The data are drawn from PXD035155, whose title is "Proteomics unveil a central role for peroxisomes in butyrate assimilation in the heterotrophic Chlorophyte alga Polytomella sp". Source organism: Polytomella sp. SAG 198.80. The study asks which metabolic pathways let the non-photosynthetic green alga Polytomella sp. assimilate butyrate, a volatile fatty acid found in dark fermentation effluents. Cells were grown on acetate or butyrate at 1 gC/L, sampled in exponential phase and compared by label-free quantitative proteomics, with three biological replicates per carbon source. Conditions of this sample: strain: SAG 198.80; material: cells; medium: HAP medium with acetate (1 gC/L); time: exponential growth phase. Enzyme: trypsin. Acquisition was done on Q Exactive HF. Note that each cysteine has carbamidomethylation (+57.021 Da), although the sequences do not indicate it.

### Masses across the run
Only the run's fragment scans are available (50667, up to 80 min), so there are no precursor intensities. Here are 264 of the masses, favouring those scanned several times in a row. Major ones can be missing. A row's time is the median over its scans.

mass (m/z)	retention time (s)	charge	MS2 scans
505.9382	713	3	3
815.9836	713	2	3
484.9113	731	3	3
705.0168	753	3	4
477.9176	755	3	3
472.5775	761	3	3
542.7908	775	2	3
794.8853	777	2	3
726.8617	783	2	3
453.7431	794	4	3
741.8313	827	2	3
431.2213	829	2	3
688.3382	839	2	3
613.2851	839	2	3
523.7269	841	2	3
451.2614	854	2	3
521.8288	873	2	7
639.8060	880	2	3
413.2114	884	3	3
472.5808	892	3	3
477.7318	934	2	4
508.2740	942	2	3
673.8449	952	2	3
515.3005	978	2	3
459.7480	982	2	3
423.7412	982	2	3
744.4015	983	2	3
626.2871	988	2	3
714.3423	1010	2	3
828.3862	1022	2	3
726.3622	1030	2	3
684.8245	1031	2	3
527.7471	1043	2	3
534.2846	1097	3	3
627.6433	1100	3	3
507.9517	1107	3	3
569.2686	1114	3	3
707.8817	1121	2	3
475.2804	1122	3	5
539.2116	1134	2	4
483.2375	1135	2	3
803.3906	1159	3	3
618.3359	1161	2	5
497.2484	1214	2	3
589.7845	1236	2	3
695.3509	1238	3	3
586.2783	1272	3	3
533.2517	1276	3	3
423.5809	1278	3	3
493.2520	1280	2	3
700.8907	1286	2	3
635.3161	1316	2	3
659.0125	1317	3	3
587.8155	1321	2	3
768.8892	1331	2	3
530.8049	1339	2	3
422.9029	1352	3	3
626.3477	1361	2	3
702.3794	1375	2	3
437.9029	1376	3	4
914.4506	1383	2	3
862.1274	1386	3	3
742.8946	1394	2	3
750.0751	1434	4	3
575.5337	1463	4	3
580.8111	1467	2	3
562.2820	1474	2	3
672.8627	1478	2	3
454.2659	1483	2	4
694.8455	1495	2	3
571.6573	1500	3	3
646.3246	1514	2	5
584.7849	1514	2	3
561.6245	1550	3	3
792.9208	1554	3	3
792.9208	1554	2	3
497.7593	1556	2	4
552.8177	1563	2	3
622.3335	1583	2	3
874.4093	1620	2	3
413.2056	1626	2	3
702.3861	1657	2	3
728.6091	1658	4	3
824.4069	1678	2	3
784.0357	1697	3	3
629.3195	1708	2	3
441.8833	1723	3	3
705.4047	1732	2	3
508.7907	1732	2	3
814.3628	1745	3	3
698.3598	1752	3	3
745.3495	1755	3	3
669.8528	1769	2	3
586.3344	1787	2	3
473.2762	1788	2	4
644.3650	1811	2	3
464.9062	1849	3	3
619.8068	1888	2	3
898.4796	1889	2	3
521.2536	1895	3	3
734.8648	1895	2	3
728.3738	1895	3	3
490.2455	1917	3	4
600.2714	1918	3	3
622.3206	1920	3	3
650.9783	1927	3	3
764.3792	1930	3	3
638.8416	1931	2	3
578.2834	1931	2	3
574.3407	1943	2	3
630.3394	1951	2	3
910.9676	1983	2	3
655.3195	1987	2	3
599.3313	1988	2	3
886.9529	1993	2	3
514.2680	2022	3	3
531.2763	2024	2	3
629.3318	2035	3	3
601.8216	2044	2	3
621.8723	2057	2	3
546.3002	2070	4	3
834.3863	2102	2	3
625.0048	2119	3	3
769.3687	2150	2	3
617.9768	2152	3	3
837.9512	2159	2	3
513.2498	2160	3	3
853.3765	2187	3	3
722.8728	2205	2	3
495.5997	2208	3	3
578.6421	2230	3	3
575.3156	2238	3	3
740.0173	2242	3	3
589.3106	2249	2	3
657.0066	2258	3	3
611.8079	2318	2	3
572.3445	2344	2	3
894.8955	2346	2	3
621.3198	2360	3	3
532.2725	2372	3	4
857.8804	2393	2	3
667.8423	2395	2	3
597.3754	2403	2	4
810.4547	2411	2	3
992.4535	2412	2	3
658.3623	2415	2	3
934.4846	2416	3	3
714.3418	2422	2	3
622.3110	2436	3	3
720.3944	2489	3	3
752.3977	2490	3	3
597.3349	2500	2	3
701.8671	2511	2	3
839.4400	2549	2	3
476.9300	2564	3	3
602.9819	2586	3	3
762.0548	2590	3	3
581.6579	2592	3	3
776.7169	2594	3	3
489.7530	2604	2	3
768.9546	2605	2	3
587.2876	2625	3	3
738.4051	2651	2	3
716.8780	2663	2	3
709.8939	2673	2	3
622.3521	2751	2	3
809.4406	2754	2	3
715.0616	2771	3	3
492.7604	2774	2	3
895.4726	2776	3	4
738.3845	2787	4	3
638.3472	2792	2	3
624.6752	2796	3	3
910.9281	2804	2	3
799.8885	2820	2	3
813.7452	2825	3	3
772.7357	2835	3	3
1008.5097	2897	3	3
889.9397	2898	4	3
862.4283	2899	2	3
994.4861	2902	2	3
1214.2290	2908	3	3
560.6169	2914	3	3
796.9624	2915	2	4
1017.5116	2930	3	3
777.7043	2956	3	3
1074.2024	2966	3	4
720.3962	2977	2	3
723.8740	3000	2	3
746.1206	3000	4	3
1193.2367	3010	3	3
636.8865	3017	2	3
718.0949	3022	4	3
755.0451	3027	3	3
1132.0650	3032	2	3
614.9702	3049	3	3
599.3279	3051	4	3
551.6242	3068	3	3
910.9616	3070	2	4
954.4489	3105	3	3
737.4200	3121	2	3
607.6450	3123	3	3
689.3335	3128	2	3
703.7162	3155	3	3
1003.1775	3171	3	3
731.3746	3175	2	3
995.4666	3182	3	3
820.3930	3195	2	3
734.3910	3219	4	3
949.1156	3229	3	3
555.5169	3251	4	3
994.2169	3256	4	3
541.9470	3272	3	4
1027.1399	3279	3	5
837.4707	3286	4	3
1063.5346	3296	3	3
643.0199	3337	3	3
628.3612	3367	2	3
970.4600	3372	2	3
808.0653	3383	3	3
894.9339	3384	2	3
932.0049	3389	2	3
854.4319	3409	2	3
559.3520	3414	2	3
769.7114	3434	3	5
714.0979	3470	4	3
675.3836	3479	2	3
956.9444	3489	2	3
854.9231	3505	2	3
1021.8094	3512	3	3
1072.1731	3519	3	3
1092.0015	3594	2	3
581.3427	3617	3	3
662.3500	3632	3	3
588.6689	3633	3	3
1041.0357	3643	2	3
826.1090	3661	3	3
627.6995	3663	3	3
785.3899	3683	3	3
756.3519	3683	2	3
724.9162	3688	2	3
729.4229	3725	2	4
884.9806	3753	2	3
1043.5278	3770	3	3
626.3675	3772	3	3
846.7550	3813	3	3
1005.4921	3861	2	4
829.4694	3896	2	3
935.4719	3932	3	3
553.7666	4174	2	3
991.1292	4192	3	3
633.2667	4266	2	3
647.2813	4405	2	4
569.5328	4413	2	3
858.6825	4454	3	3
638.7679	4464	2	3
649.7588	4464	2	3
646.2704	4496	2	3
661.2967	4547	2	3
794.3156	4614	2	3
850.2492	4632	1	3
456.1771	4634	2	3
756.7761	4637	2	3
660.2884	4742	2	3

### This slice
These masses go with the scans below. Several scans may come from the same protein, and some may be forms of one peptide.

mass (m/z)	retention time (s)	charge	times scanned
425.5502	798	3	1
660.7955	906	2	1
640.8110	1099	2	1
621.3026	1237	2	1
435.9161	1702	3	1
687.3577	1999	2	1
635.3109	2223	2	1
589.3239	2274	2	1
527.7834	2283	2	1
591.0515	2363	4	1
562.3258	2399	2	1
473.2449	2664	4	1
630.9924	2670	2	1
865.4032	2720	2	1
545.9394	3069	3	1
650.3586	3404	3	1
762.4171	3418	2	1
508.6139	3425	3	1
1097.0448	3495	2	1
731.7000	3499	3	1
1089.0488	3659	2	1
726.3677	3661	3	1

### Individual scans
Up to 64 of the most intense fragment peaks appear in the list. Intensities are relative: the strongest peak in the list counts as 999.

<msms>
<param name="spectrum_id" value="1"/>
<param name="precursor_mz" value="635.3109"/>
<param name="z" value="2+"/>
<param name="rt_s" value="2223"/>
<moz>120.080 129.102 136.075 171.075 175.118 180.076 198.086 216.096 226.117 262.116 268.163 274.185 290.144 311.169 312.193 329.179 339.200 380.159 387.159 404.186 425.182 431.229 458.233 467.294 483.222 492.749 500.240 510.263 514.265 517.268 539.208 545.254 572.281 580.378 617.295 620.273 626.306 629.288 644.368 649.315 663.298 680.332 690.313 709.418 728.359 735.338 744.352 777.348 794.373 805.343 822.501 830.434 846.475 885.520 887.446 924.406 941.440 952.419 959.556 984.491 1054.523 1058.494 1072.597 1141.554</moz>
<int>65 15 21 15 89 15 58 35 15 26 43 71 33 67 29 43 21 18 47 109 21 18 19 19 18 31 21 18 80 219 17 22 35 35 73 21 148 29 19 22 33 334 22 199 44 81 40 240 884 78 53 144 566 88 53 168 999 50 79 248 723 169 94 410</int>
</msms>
Proposed sequence: QSLFNYLNDR [near certain, 99%]
Protein: Nucleolar protein 56 (PPAR00522_LOCUS3301, A0A7S0YB79, Polytomella parva)
Ions assigned: 120.080 -> F immonium, 136.075 -> Y immonium, 175.118 -> y1, 198.086 -> b2-H2O, 216.096 -> b2, 262.116 -> FN internal, 290.144 -> y2, 311.169 -> b3-H2O, 329.179 -> b3, 387.159 -> y3-NH3, 404.186 -> y3, 425.182 -> FNY internal, 458.233 -> b4-H2O, 500.240 -> y4-NH3, 517.268 -> y4, 572.281 -> b5-H2O, 626.306 -> precursor-H2O(2+), 663.298 -> y5-NH3, 680.332 -> y5, 735.338 -> b6-H2O, 777.348 -> y6-NH3, 794.373 -> y6, 924.406 -> y7-NH3, 941.440 -> y7, 1054.523 -> y8, 1141.554 -> y9

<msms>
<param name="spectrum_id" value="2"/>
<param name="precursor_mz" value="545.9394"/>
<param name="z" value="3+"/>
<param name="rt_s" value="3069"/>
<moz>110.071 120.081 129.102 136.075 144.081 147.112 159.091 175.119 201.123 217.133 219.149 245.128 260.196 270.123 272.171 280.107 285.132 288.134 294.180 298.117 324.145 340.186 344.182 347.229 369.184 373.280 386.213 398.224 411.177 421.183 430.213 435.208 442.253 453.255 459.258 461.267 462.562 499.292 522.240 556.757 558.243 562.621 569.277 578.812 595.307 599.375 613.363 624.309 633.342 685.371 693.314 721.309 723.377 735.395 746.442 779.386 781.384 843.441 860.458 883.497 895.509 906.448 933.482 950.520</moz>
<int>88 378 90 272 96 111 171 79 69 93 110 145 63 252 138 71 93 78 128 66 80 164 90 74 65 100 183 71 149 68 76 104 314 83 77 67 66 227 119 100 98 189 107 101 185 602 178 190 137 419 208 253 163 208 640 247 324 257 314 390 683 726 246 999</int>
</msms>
Proposed sequence: EWYSWHFPELIK isolated at M+1 [near certain, 99%]
Protein: Nucleolar protein 56 (PPAR00522_LOCUS3301, A0A7S0YB79, Polytomella parva)
Ions assigned: 110.071 -> H immonium, 120.081 -> F immonium, 129.102 -> y1-H2O, 136.075 -> Y immonium, 147.112 -> y1, 159.091 -> W immonium, 260.196 -> y2, 288.134 -> a2, 298.117 -> b2-H2O, 340.186 -> PEL internal, 373.280 -> y3, 411.177 -> SWH internal, 442.253 -> y7(2+), 558.243 -> b8-H2O(2+), 578.812 -> y9(2+), 599.375 -> y5, 746.442 -> y6, 883.497 -> y7

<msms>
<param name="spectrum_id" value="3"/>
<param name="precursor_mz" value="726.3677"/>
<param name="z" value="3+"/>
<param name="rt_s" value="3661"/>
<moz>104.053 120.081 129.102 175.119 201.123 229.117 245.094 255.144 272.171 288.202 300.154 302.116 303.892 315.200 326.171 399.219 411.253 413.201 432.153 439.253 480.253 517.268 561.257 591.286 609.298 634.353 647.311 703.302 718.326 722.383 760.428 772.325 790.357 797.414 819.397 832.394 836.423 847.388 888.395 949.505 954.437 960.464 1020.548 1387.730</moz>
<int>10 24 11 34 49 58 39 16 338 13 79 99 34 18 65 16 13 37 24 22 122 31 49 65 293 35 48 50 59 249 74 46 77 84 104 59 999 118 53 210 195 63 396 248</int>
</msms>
Proposed sequence: ASMGQDISPIDLINIESFAR [very likely, 90%]
Protein: Nucleolar protein 56 (PPAR00522_LOCUS3301, A0A7S0YB79, Polytomella parva)
Ions assigned: 104.053 -> M immonium, 120.081 -> F immonium, 175.119 -> y1, 201.123 -> IS internal, 229.117 -> DI internal, 326.171 -> PID internal, 413.201 -> DISP internal, 432.153 -> MGQD internal, 439.253 -> PIDL internal, 480.253 -> y4, 591.286 -> y5-H2O, 609.298 -> y5, 703.302 -> b7, 722.383 -> y6, 772.325 -> b8-H2O, 819.397 -> y7-NH3, 836.423 -> y7, 949.505 -> y8

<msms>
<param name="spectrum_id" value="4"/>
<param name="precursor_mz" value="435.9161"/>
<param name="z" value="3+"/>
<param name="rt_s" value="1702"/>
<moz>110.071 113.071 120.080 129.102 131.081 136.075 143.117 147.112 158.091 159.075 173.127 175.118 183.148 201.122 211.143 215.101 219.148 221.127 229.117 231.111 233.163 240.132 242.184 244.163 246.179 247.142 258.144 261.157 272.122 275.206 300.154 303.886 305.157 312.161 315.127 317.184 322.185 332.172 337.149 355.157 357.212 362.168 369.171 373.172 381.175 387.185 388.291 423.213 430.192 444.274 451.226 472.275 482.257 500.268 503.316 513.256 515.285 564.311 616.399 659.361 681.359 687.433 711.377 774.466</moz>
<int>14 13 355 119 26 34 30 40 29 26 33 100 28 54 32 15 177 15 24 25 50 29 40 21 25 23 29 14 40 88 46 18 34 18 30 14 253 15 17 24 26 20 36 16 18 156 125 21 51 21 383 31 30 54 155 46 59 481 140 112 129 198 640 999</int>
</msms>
Proposed sequence: FVDGISALDLKK [near certain, 99%]
Protein: Nucleolar protein 56 (PPAR00522_LOCUS3301, A0A7S0YB79, Polytomella parva)
Ions assigned: 120.080 -> F immonium, 129.102 -> y1-H2O, 147.112 -> y1, 219.148 -> a2, 240.132 -> GIS-H2O internal, 247.142 -> b2, 258.144 -> GIS internal, 272.122 -> VDG internal, 275.206 -> y2, 300.154 -> ALD internal, 357.212 -> DLK internal, 362.168 -> b3, 387.185 -> SALD internal, 388.291 -> y3, 444.274 -> y8(2+), 503.316 -> y4, 616.399 -> y5, 687.433 -> y6, 774.466 -> y7

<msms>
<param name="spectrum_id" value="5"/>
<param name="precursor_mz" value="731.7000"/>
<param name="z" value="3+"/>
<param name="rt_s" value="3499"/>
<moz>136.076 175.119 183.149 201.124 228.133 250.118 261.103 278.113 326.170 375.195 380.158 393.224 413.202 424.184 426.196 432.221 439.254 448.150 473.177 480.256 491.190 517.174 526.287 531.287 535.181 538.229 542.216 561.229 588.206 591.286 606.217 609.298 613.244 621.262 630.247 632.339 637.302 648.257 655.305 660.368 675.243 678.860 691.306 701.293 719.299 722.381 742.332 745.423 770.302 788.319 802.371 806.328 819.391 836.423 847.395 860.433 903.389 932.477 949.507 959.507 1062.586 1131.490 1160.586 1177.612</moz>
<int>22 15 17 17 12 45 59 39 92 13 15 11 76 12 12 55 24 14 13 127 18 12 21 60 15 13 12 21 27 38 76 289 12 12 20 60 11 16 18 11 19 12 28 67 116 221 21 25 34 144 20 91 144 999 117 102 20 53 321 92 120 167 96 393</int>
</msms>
Compared with scan 3, the neutral mass is about 16.00 Da heavier. Recurring here: scan 3's y1, y4, y5, y6, y7 and y8. Moved by the same mass: that scan's b7 to 719.299.
Proposed sequence: ASM[Oxidation]GQDISPIDLINIESFAR [near certain, 99%]
Protein: Nucleolar protein 56 (PPAR00522_LOCUS3301, A0A7S0YB79, Polytomella parva)
Ions assigned: 175.119 -> y1, 201.124 -> IS internal, 228.133 -> IN internal, 278.113 -> a3, 326.170 -> PID internal, 393.224 -> y3, 413.202 -> DISP internal, 439.254 -> PIDL internal, 448.150 -> M[Oxidation]GQD internal, 473.177 -> b5-H2O, 480.256 -> y4, 491.190 -> b5, 542.216 -> b6-CH4SO, 588.206 -> b6-H2O, 591.286 -> y5-H2O, 606.217 -> b6, 609.298 -> y5, 655.305 -> b7-CH4SO, 691.306 -> a7, 701.293 -> b7-H2O, 719.299 -> b7, 722.381 -> y6, 742.332 -> b8-CH4SO, 788.319 -> b8-H2O, 806.328 -> b8, 819.391 -> y7-NH3, 836.423 -> y7, 903.389 -> b9, 932.477 -> y8-NH3, 949.507 -> y8, 1062.586 -> y9, 1131.490 -> b11, 1160.586 -> y10-NH3, 1177.612 -> y10

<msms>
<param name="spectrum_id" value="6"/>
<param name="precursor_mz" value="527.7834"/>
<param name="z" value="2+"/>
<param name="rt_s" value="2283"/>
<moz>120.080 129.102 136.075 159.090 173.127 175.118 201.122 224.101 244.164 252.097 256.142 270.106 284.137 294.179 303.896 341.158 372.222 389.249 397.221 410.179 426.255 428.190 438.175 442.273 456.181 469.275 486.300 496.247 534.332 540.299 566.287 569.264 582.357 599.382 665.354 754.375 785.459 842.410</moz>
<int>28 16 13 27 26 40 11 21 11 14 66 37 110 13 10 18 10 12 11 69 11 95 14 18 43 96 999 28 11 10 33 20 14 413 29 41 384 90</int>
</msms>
Proposed sequence: DGPWIPTLR [near certain, 99%]
Protein: PUA domain-containing protein (PPAR00522_LOCUS8660, A0A7S0UUF1, Polytomella parva)
Ions assigned: 159.090 -> W immonium, 175.118 -> y1, 252.097 -> b3-H2O, 256.142 -> PW-CO internal, 270.106 -> b3, 284.137 -> PW internal, 341.158 -> GPW internal, 372.222 -> y3-NH3, 389.249 -> y3, 397.221 -> PWI internal, 428.190 -> a4, 438.175 -> b4-H2O, 456.181 -> b4, 469.275 -> y4-NH3, 486.300 -> y4, 569.264 -> b5, 582.357 -> y5-NH3, 599.382 -> y5, 785.459 -> y6

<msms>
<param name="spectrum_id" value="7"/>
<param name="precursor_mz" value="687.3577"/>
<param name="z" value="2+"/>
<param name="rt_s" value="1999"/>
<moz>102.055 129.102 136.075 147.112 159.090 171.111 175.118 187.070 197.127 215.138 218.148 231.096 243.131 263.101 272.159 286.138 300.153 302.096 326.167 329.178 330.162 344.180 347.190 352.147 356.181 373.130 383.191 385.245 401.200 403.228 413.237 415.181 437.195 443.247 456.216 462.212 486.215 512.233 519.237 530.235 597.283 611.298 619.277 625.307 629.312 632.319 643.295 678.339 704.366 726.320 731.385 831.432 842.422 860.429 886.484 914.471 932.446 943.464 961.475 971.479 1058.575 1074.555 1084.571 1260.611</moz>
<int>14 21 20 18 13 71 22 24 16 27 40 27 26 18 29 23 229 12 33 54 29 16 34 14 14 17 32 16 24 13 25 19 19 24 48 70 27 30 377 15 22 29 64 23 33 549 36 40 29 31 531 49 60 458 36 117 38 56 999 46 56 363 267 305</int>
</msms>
Proposed sequence: LGELTEVLGDEAK [near certain, 99%]
Protein: Nucleolar protein 56 (PPAR00522_LOCUS3301, A0A7S0YB79, Polytomella parva)
Ions assigned: 102.055 -> E immonium, 129.102 -> y1-H2O, 147.112 -> y1, 171.111 -> b2, 187.070 -> GE internal, 197.127 -> LT-H2O internal, 215.138 -> LT internal, 218.148 -> y2, 231.096 -> TE internal, 243.131 -> EL internal, 272.159 -> a3, 286.138 -> LGD internal, 300.153 -> b3, 302.096 -> GDE internal, 326.167 -> ELT-H2O internal, 329.178 -> y3-H2O, 330.162 -> y3-NH3, 344.180 -> ELT internal, 347.190 -> y3, 373.130 -> GDEA internal, 401.200 -> GELT internal, 413.237 -> b4, 415.181 -> LGDE internal, 443.247 -> LTEV internal, 462.212 -> y4, 519.237 -> y5, 632.319 -> y6, 731.385 -> y7, 842.422 -> y8-H2O, 860.429 -> y8, 943.464 -> y9-H2O, 961.475 -> y9, 1074.555 -> y10, 1260.611 -> y12

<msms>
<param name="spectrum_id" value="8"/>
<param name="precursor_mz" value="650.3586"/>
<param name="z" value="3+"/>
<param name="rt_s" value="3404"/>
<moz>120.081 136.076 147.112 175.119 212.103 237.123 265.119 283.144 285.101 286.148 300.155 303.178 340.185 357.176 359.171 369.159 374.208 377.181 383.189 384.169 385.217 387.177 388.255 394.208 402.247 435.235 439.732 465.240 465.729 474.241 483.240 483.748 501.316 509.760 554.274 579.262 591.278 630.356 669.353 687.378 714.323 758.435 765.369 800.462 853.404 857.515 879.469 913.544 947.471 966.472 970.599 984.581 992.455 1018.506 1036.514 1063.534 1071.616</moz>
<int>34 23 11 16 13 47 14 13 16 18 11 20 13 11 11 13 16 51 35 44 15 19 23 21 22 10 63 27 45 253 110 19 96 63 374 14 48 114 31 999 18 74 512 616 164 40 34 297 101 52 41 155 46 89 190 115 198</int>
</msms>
Proposed sequence: M[Oxidation]HVVAPNLSALIGEVVGAR [near certain, 99%]
Protein: Nucleolar protein 56 (PPAR00522_LOCUS3301, A0A7S0YB79, Polytomella parva)
Ions assigned: 175.119 -> y1, 212.103 -> PN internal, 285.101 -> b2, 286.148 -> y3-NH3, 300.155 -> IGE internal, 303.178 -> y3, 383.189 -> b7(2+), 384.169 -> b3, 385.217 -> y4-NH3, 402.247 -> y4, 439.732 -> b8(2+), 474.241 -> b9-H2O(2+), 483.240 -> b4, 501.316 -> y5, 509.760 -> b10-H2O(2+), 554.274 -> b5, 630.356 -> y6, 687.378 -> y7, 765.369 -> b7, 800.462 -> y8, 879.469 -> b18-NH3(2+), 913.544 -> y9, 947.471 -> b9-H2O, 984.581 -> y10, 1018.506 -> b10-H2O, 1036.514 -> b10, 1071.616 -> y11

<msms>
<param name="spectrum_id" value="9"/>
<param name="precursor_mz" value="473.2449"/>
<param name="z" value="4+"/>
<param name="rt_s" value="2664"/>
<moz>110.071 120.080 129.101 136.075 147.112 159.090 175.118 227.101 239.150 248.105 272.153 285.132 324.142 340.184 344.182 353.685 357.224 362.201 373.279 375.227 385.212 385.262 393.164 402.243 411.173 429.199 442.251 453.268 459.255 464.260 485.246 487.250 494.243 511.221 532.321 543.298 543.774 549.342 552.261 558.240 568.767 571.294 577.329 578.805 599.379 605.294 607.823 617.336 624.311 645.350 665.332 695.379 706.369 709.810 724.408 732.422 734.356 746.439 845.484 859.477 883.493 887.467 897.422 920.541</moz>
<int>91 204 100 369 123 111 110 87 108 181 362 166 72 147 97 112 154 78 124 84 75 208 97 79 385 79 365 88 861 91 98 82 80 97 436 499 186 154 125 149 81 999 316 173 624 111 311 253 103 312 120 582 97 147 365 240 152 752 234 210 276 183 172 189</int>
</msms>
Proposed sequence: VREWYSWHFPELIK [near certain, 99%]
Protein: Nucleolar protein 56 (PPAR00522_LOCUS3301, A0A7S0YB79, Polytomella parva)
Ions assigned: 110.071 -> H immonium, 120.080 -> b2-NH3(2+), 129.101 -> y1-H2O, 136.075 -> Y immonium, 147.112 -> y1, 159.090 -> W immonium, 239.150 -> b2-NH3, 340.184 -> PEL internal, 357.224 -> a3, 373.279 -> y3, 385.212 -> b3, 393.164 -> SWH-H2O internal, 411.173 -> SWH internal, 442.251 -> y7(2+), 453.268 -> PELI internal, 487.250 -> FPEL internal, 543.298 -> a4, 558.240 -> SWHF internal, 571.294 -> b4, 578.805 -> y9(2+), 599.379 -> y5, 734.356 -> b5, 746.439 -> y6, 883.493 -> y7

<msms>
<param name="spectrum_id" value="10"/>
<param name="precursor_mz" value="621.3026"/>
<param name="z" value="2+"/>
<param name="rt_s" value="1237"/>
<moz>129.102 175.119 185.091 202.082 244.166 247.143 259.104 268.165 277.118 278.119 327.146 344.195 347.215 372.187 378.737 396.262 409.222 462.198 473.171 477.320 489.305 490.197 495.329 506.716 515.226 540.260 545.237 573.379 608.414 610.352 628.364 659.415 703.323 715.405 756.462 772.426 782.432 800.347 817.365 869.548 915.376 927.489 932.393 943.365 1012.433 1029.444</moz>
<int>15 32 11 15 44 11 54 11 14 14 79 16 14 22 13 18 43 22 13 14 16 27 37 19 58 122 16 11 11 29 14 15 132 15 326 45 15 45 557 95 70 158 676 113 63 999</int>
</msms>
Proposed sequence: IVPDNYMYAR [near certain, 99%]
Protein: Nucleolar protein 56 (PPAR00522_LOCUS3301, A0A7S0YB79, Polytomella parva)
Ions assigned: 175.119 -> y1, 409.222 -> y3, 490.197 -> PDNY internal, 506.716 -> y8-NH3(2+), 515.226 -> y8(2+), 540.260 -> y4, 703.323 -> y5, 817.365 -> y6, 932.393 -> y7, 1029.444 -> y8

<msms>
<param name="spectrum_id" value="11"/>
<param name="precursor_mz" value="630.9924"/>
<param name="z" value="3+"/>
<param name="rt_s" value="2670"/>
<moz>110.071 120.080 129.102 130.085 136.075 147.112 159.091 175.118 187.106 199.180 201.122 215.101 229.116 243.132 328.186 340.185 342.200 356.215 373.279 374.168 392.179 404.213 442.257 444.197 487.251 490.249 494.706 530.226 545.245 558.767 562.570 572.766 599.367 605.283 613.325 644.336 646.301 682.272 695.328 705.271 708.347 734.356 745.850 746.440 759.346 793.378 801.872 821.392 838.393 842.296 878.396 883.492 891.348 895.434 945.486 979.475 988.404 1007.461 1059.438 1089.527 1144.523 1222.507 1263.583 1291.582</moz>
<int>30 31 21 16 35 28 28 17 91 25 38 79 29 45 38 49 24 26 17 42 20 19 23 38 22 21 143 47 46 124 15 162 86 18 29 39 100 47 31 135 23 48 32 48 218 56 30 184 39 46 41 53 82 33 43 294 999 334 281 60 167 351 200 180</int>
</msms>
Proposed sequence: VREWYSWHFPELIK isolated at M+1 [near certain, 99%]
Protein: Nucleolar protein 56 (PPAR00522_LOCUS3301, A0A7S0YB79, Polytomella parva)
Ions assigned: 110.071 -> H immonium, 120.080 -> b2-NH3(2+), 129.102 -> y1-H2O, 130.085 -> y1-NH3, 136.075 -> Y immonium, 147.112 -> y1, 159.091 -> W immonium, 340.185 -> PEL internal, 356.215 -> ELI internal, 373.279 -> y3, 374.168 -> FPE internal, 442.257 -> y7(2+), 487.251 -> FPEL internal, 572.766 -> b8(2+), 599.367 -> y5, 646.301 -> b9(2+), 734.356 -> b5, 746.440 -> y6, 759.346 -> b11(2+), 821.392 -> b6, 883.492 -> y7, 945.486 -> precursor(2+), 979.475 -> a7, 1007.461 -> b7, 1144.523 -> b8, 1291.582 -> b9

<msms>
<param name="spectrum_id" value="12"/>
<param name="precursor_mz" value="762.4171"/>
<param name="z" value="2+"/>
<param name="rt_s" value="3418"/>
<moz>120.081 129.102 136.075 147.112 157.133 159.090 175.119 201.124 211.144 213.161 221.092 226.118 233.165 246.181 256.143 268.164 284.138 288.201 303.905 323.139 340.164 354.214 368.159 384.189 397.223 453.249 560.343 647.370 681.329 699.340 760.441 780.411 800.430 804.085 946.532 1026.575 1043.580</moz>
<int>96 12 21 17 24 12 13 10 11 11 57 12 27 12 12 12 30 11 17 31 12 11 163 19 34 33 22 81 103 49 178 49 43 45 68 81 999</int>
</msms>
Proposed sequence: YGFIPWLSNTVVK [near certain, 99%]
Protein: Uncharacterized protein (PPAR00522_LOCUS15600, A0A7S0VAM7, Polytomella parva)
Ions assigned: 120.081 -> F immonium, 129.102 -> y1-H2O, 136.075 -> Y immonium, 147.112 -> y1, 159.090 -> W immonium, 201.124 -> LS internal, 211.144 -> IP internal, 221.092 -> b2, 246.181 -> y2, 256.143 -> PW-CO internal, 284.138 -> PW internal, 340.164 -> a3, 368.159 -> b3, 397.223 -> IPW internal, 560.343 -> y5, 647.370 -> y6, 699.340 -> PWLSNT internal, 946.532 -> y8, 1026.575 -> y9-NH3, 1043.580 -> y9

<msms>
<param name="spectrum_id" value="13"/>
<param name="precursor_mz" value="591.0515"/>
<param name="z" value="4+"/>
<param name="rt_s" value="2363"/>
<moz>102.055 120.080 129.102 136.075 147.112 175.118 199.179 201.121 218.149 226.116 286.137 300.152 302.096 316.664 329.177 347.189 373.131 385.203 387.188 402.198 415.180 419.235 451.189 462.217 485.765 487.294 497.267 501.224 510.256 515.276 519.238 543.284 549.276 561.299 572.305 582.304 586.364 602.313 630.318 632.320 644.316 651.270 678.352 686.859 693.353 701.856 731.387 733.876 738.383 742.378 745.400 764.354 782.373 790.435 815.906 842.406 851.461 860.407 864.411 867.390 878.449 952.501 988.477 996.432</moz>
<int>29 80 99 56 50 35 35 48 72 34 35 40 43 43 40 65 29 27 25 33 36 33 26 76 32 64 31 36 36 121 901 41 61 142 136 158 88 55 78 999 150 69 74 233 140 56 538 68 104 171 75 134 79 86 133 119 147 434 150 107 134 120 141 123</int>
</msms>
Compared with scan 7, this peptide measures about 987.48 Da heavier. Shared peaks include that scan's y1, y2, y3, y4, y5, y6 and y7.
Proposed sequence: DKGTLSEEKLGELTEVLGDEAK [near certain, 99%]
Protein: Nucleolar protein 56 (PPAR00522_LOCUS3301, A0A7S0YB79, Polytomella parva)
Ions assigned: 102.055 -> E immonium, 129.102 -> y1-H2O, 147.112 -> y1, 201.121 -> y2-NH3, 218.149 -> y2, 226.116 -> b2-H2O, 286.137 -> LGD internal, 300.152 -> LGE internal, 302.096 -> GDE internal, 316.664 -> y6(2+), 329.177 -> y3-H2O, 347.189 -> y3, 373.131 -> GDEA internal, 385.203 -> VLGD internal, 402.198 -> b4, 415.180 -> LGDE internal, 462.217 -> y4, 497.267 -> b5-H2O, 501.224 -> y5-H2O, 515.276 -> b5, 519.238 -> y5, 602.313 -> b6, 632.320 -> y6, 644.316 -> b12(2+), 678.352 -> y13-H2O(2+), 731.387 -> y7, 742.378 -> b14-H2O(2+), 815.906 -> b15(2+), 842.406 -> y8-H2O, 860.407 -> b8, 988.477 -> b9

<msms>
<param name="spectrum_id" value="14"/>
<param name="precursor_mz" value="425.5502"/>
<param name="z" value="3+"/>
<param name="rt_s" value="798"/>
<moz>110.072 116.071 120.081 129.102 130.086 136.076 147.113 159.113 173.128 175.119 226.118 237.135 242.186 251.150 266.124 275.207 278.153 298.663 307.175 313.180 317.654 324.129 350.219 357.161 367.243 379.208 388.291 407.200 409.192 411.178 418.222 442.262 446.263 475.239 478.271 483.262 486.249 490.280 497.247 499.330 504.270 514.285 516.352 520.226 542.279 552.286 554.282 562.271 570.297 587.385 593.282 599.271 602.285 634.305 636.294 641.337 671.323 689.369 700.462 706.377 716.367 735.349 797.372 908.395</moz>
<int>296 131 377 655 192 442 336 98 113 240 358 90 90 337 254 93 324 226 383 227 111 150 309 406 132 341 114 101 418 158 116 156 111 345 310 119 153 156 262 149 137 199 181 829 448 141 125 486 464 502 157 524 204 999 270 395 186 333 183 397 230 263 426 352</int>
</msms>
Proposed sequence: VLHQYPQMMK [near certain, 99%]
Protein: PUA domain-containing protein (PPAR00522_LOCUS8660, A0A7S0UUF1, Polytomella parva)
Ions assigned: 110.072 -> H immonium, 129.102 -> y1-H2O, 130.086 -> y1-NH3, 136.076 -> Y immonium, 147.113 -> y1, 278.153 -> y2, 317.654 -> y5(2+), 350.219 -> b3, 357.161 -> PQM internal, 379.208 -> LHQ internal, 409.192 -> y3, 478.271 -> b4, 520.226 -> y4-NH3, 634.305 -> y5, 641.337 -> b5, 797.372 -> y6, 908.395 -> y7-NH3

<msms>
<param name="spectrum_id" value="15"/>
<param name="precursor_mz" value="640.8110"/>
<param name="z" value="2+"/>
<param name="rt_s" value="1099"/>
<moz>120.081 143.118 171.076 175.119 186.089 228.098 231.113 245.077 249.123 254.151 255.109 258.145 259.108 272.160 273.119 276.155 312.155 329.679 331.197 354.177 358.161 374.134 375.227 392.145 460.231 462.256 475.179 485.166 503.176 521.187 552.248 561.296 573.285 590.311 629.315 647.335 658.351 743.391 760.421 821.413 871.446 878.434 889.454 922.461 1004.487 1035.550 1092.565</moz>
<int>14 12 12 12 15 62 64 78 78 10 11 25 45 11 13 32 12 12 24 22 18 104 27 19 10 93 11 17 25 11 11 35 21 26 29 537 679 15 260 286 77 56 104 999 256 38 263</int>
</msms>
Proposed sequence: EFDEIGQSVEK [very likely, 90%]
Protein: Nucleolar protein 56 (PPAR00522_LOCUS3301, A0A7S0YB79, Polytomella parva)
Ions assigned: 120.081 -> F immonium, 249.123 -> a2, 255.109 -> GQS-H2O internal, 258.145 -> y2-H2O, 259.108 -> b2-H2O, 273.119 -> GQS internal, 276.155 -> y2, 358.161 -> DEI internal, 374.134 -> b3-H2O, 375.227 -> y3, 392.145 -> b3, 462.256 -> y4, 503.176 -> b4-H2O, 521.187 -> b4, 573.285 -> y5-NH3, 590.311 -> y5, 647.335 -> y6, 743.391 -> y7-NH3, 760.421 -> y7, 871.446 -> y8-H2O, 889.454 -> y8, 1004.487 -> y9

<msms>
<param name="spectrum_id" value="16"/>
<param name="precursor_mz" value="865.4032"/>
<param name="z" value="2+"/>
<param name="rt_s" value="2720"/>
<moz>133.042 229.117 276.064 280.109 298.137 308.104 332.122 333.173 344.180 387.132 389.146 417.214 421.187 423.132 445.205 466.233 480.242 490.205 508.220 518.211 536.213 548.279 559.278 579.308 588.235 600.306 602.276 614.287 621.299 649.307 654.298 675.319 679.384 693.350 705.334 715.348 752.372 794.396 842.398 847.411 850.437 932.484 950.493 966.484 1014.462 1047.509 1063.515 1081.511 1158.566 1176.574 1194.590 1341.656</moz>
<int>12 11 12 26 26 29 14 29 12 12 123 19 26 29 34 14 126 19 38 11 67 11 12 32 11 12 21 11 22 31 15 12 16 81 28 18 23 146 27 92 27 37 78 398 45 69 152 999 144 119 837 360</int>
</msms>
Proposed sequence: LDCFLDTATNVFGEK [near certain, 99%]
Protein: Nucleolar protein 56 (PPAR00522_LOCUS3301, A0A7S0YB79, Polytomella parva)
Ions assigned: 133.042 -> C(cam) immonium, 229.117 -> b2, 276.064 -> DC internal, 280.109 -> CF-CO internal, 308.104 -> CF internal, 333.173 -> y3, 389.146 -> b3, 421.187 -> CFL internal, 423.132 -> DCF internal, 480.242 -> y4, 508.220 -> a4, 536.213 -> b4, 579.308 -> y5, 693.350 -> y6, 794.396 -> y7, 966.484 -> y9, 1081.511 -> y10, 1176.574 -> y11-H2O, 1194.590 -> y11, 1341.656 -> y12

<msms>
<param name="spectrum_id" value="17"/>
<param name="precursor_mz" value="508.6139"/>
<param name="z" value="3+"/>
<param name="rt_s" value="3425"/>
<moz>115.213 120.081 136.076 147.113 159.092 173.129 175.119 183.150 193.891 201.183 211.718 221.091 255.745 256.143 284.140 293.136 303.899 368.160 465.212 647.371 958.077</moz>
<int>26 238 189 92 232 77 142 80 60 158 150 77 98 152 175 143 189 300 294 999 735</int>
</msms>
Same neutral mass as scan 12, in a different charge state and at about the same time. Recurring here: that scan's b2, b3, y1 and y6.
Proposed sequence: YGFIPWLSNTVVK [very likely, 90%]
Protein: Uncharacterized protein (PPAR00522_LOCUS15600, A0A7S0VAM7, Polytomella parva)
Ions assigned: 120.081 -> F immonium, 136.076 -> Y immonium, 147.113 -> y1, 159.092 -> W immonium, 173.129 -> y3(2+), 221.091 -> b2, 256.143 -> PW-CO internal, 284.140 -> PW internal, 368.160 -> b3, 647.371 -> y6

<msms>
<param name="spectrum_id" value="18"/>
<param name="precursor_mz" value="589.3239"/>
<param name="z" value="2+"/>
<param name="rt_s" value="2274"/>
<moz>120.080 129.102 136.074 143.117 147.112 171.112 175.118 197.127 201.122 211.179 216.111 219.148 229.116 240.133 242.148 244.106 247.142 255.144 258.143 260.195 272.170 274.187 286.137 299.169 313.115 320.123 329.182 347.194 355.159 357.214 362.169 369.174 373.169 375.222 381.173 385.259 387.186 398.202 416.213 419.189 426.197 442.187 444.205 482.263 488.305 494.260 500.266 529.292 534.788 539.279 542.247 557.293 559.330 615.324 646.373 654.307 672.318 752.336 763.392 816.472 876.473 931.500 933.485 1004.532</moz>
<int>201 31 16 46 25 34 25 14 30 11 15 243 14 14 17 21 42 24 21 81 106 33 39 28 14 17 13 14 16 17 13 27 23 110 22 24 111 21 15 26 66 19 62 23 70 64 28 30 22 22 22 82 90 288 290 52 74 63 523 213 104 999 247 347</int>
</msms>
Against scan 4, the neutral mass is about 128.09 Da lighter. Recurring here: that scan's b2, b3 and y1. Shifted by that mass: that scan's y3 to 260.195 (y2 here), y4 to 375.222 (y3 here), y5 to 488.305 (y4 here), y7 to 646.373 (y6 here).
Proposed sequence: FVDGISALDLK [near certain, 99%]
Protein: Nucleolar protein 56 (PPAR00522_LOCUS3301, A0A7S0YB79, Polytomella parva)
Ions assigned: 120.080 -> F immonium, 129.102 -> y1-H2O, 143.117 -> GI-CO internal, 147.112 -> y1, 171.112 -> GI internal, 201.122 -> IS internal, 219.148 -> a2, 229.116 -> LD internal, 240.133 -> GIS-H2O internal, 247.142 -> b2, 258.143 -> GIS internal, 260.195 -> y2, 286.137 -> DGI internal, 329.182 -> GISA internal, 357.214 -> y3-H2O, 362.169 -> b3, 373.169 -> DGIS internal, 375.222 -> y3, 387.186 -> SALD internal, 419.189 -> b4, 488.305 -> y4, 646.373 -> y6, 816.472 -> y8, 931.500 -> y9

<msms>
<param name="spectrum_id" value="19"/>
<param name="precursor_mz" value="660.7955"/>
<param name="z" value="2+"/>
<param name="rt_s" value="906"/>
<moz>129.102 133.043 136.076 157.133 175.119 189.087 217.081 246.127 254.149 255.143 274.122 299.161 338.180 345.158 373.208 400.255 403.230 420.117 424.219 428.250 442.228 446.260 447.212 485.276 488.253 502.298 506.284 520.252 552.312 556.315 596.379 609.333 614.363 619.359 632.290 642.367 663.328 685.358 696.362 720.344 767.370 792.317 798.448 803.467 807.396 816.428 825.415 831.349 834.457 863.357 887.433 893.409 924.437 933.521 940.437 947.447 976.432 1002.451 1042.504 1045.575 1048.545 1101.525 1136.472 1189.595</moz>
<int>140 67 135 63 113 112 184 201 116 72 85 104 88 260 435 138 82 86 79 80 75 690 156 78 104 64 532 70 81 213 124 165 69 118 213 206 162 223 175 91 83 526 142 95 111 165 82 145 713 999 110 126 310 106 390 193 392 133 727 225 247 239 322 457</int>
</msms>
Proposed sequence: ALCLACGSDPEK [near certain, 99%]
Protein: Uncharacterized protein (PPAR00522_LOCUS15600, A0A7S0VAM7, Polytomella parva)
Ions assigned: 129.102 -> y1-H2O, 133.043 -> C(cam) immonium, 157.133 -> a2, 345.158 -> b3, 373.208 -> y3, 420.117 -> CGSD internal, 632.290 -> y6, 792.317 -> y7, 863.357 -> y8, 976.432 -> y9, 1136.472 -> y10

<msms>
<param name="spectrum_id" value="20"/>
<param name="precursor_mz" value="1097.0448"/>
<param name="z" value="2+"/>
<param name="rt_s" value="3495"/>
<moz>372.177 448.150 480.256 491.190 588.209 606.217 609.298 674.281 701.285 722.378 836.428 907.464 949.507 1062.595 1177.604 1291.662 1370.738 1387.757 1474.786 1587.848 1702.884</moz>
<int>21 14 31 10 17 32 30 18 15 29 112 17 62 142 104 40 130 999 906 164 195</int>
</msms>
The same neutral mass as scan 5, in a different charge state and at about the same time. The peaks in common include that scan's b6, y4, y5, y6, y7, y8, y9 and y10.
Proposed sequence: ASM[Oxidation]GQDISPIDLINIESFAR [near certain, 99%]
Protein: Nucleolar protein 56 (PPAR00522_LOCUS3301, A0A7S0YB79, Polytomella parva)
Ions assigned: 448.150 -> M[Oxidation]GQD internal, 480.256 -> y4, 491.190 -> b5, 588.209 -> b6-H2O, 606.217 -> b6, 609.298 -> y5, 701.285 -> b7-H2O, 722.378 -> y6, 836.428 -> y7, 907.464 -> y16-NH3(2+), 949.507 -> y8, 1062.595 -> y9, 1177.604 -> y10, 1370.738 -> y12-NH3, 1387.757 -> y12, 1474.786 -> y13, 1587.848 -> y14, 1702.884 -> y15

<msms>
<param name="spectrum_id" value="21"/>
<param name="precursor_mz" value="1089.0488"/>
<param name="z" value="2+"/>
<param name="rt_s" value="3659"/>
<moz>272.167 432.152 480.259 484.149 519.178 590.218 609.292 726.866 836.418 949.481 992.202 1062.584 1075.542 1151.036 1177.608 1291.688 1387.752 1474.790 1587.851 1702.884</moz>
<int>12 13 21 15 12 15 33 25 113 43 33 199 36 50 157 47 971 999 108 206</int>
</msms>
Compared with scan 20, the neutral mass is about 15.99 Da lighter. The peaks in common include scan 20's y5, y7, y9, y10, y12, y13, y14 and y15. Shifted by that mass: scan 20's b6 to 590.218.
Proposed sequence: ASMGQDISPIDLINIESFAR [very likely, 90%]
Protein: Nucleolar protein 56 (PPAR00522_LOCUS3301, A0A7S0YB79, Polytomella parva)
Ions assigned: 432.152 -> MGQD internal, 590.218 -> b6, 609.292 -> y5, 836.418 -> y7, 1062.584 -> y9, 1177.608 -> y10, 1387.752 -> y12, 1474.790 -> y13, 1587.851 -> y14, 1702.884 -> y15

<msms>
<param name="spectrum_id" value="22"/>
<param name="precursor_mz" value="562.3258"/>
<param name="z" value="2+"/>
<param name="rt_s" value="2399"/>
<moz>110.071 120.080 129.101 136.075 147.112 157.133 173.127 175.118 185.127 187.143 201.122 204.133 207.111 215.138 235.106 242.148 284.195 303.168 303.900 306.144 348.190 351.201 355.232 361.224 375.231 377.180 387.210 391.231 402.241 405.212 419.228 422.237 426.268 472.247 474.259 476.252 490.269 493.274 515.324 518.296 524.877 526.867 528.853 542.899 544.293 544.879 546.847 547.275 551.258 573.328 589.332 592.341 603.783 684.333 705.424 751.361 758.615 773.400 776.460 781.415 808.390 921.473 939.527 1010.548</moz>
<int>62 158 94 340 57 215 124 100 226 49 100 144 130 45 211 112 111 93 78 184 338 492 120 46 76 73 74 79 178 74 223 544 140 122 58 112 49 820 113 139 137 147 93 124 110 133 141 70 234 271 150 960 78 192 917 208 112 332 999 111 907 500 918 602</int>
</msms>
Proposed sequence: IAYAIVAAFGK [near certain, 99%]
Protein: Uncharacterized protein (PPAR00522_LOCUS15600, A0A7S0VAM7, Polytomella parva)
Ions assigned: 120.080 -> F immonium, 129.101 -> y1-H2O, 136.075 -> Y immonium, 147.112 -> y1, 157.133 -> a2, 185.127 -> b2, 204.133 -> y2, 207.111 -> AY-CO internal, 235.106 -> AY internal, 242.148 -> VAA internal, 284.195 -> AIV internal, 306.144 -> AYA internal, 348.190 -> b3, 351.201 -> y3, 355.232 -> AIVA internal, 391.231 -> a4, 405.212 -> y4-NH3, 419.228 -> b4, 422.237 -> y4, 476.252 -> y5-NH3, 493.274 -> y5, 592.341 -> y6, 705.424 -> y7, 776.460 -> y8, 939.527 -> y9

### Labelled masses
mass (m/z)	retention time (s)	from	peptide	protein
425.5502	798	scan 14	VLHQYPQMMK	PUA domain-containing protein (A0A7S0UUF1)
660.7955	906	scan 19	ALCLACGSDPEK	Uncharacterized protein (A0A7S0VAM7)
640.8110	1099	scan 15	EFDEIGQSVEK	Nucleolar protein 56 (A0A7S0YB79)
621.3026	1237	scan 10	IVPDNYMYAR	Nucleolar protein 56 (A0A7S0YB79)
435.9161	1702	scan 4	FVDGISALDLKK	Nucleolar protein 56 (A0A7S0YB79)
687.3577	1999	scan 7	LGELTEVLGDEAK	Nucleolar protein 56 (A0A7S0YB79)
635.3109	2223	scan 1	QSLFNYLNDR	Nucleolar protein 56 (A0A7S0YB79)
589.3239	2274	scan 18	FVDGISALDLK	Nucleolar protein 56 (A0A7S0YB79)
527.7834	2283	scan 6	DGPWIPTLR	PUA domain-containing protein (A0A7S0UUF1)
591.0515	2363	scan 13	DKGTLSEEKLGELTEVLGDEAK	Nucleolar protein 56 (A0A7S0YB79)
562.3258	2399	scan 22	IAYAIVAAFGK	Uncharacterized protein (A0A7S0VAM7)
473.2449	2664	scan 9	VREWYSWHFPELIK	Nucleolar protein 56 (A0A7S0YB79)
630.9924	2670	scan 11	VREWYSWHFPELIK isolated at M+1	Nucleolar protein 56 (A0A7S0YB79)
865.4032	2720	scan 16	LDCFLDTATNVFGEK	Nucleolar protein 56 (A0A7S0YB79)
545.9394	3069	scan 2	EWYSWHFPELIK isolated at M+1	Nucleolar protein 56 (A0A7S0YB79)
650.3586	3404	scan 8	M[Oxidation]HVVAPNLSALIGEVVGAR	Nucleolar protein 56 (A0A7S0YB79)
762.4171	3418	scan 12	YGFIPWLSNTVVK	Uncharacterized protein (A0A7S0VAM7)
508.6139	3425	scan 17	YGFIPWLSNTVVK	Uncharacterized protein (A0A7S0VAM7)
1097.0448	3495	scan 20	ASM[Oxidation]GQDISPIDLINIESFAR	Nucleolar protein 56 (A0A7S0YB79)
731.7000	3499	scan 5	ASM[Oxidation]GQDISPIDLINIESFAR	Nucleolar protein 56 (A0A7S0YB79)
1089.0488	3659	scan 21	ASMGQDISPIDLINIESFAR	Nucleolar protein 56 (A0A7S0YB79)
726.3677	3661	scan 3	ASMGQDISPIDLINIESFAR	Nucleolar protein 56 (A0A7S0YB79)

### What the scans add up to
- Scans 1, 2, 3, 4, 5, 7, 8, 9, 10, 11, 13, 15, 16, 18, 20 and 21: 12 peptides of Nucleolar protein 56 (PPAR00522_LOCUS3301, A0A7S0YB79, Polytomella parva). These scans cover residues 20-30, 135-146, 192-215, 222-243, 253-272, 282-310 and 385-399 of its 478 residues.
- Scans 6 and 14: 2 peptides of PUA domain-containing protein (PPAR00522_LOCUS8660, A0A7S0UUF1, Polytomella parva). These scans cover residues 77-95 of its 184 residues.
- Scans 12, 17, 19 and 22: 3 peptides of Uncharacterized protein (PPAR00522_LOCUS15600, A0A7S0VAM7, Polytomella parva). These scans cover residues 192-202, 239-250 and 424-436 of its 556 residues.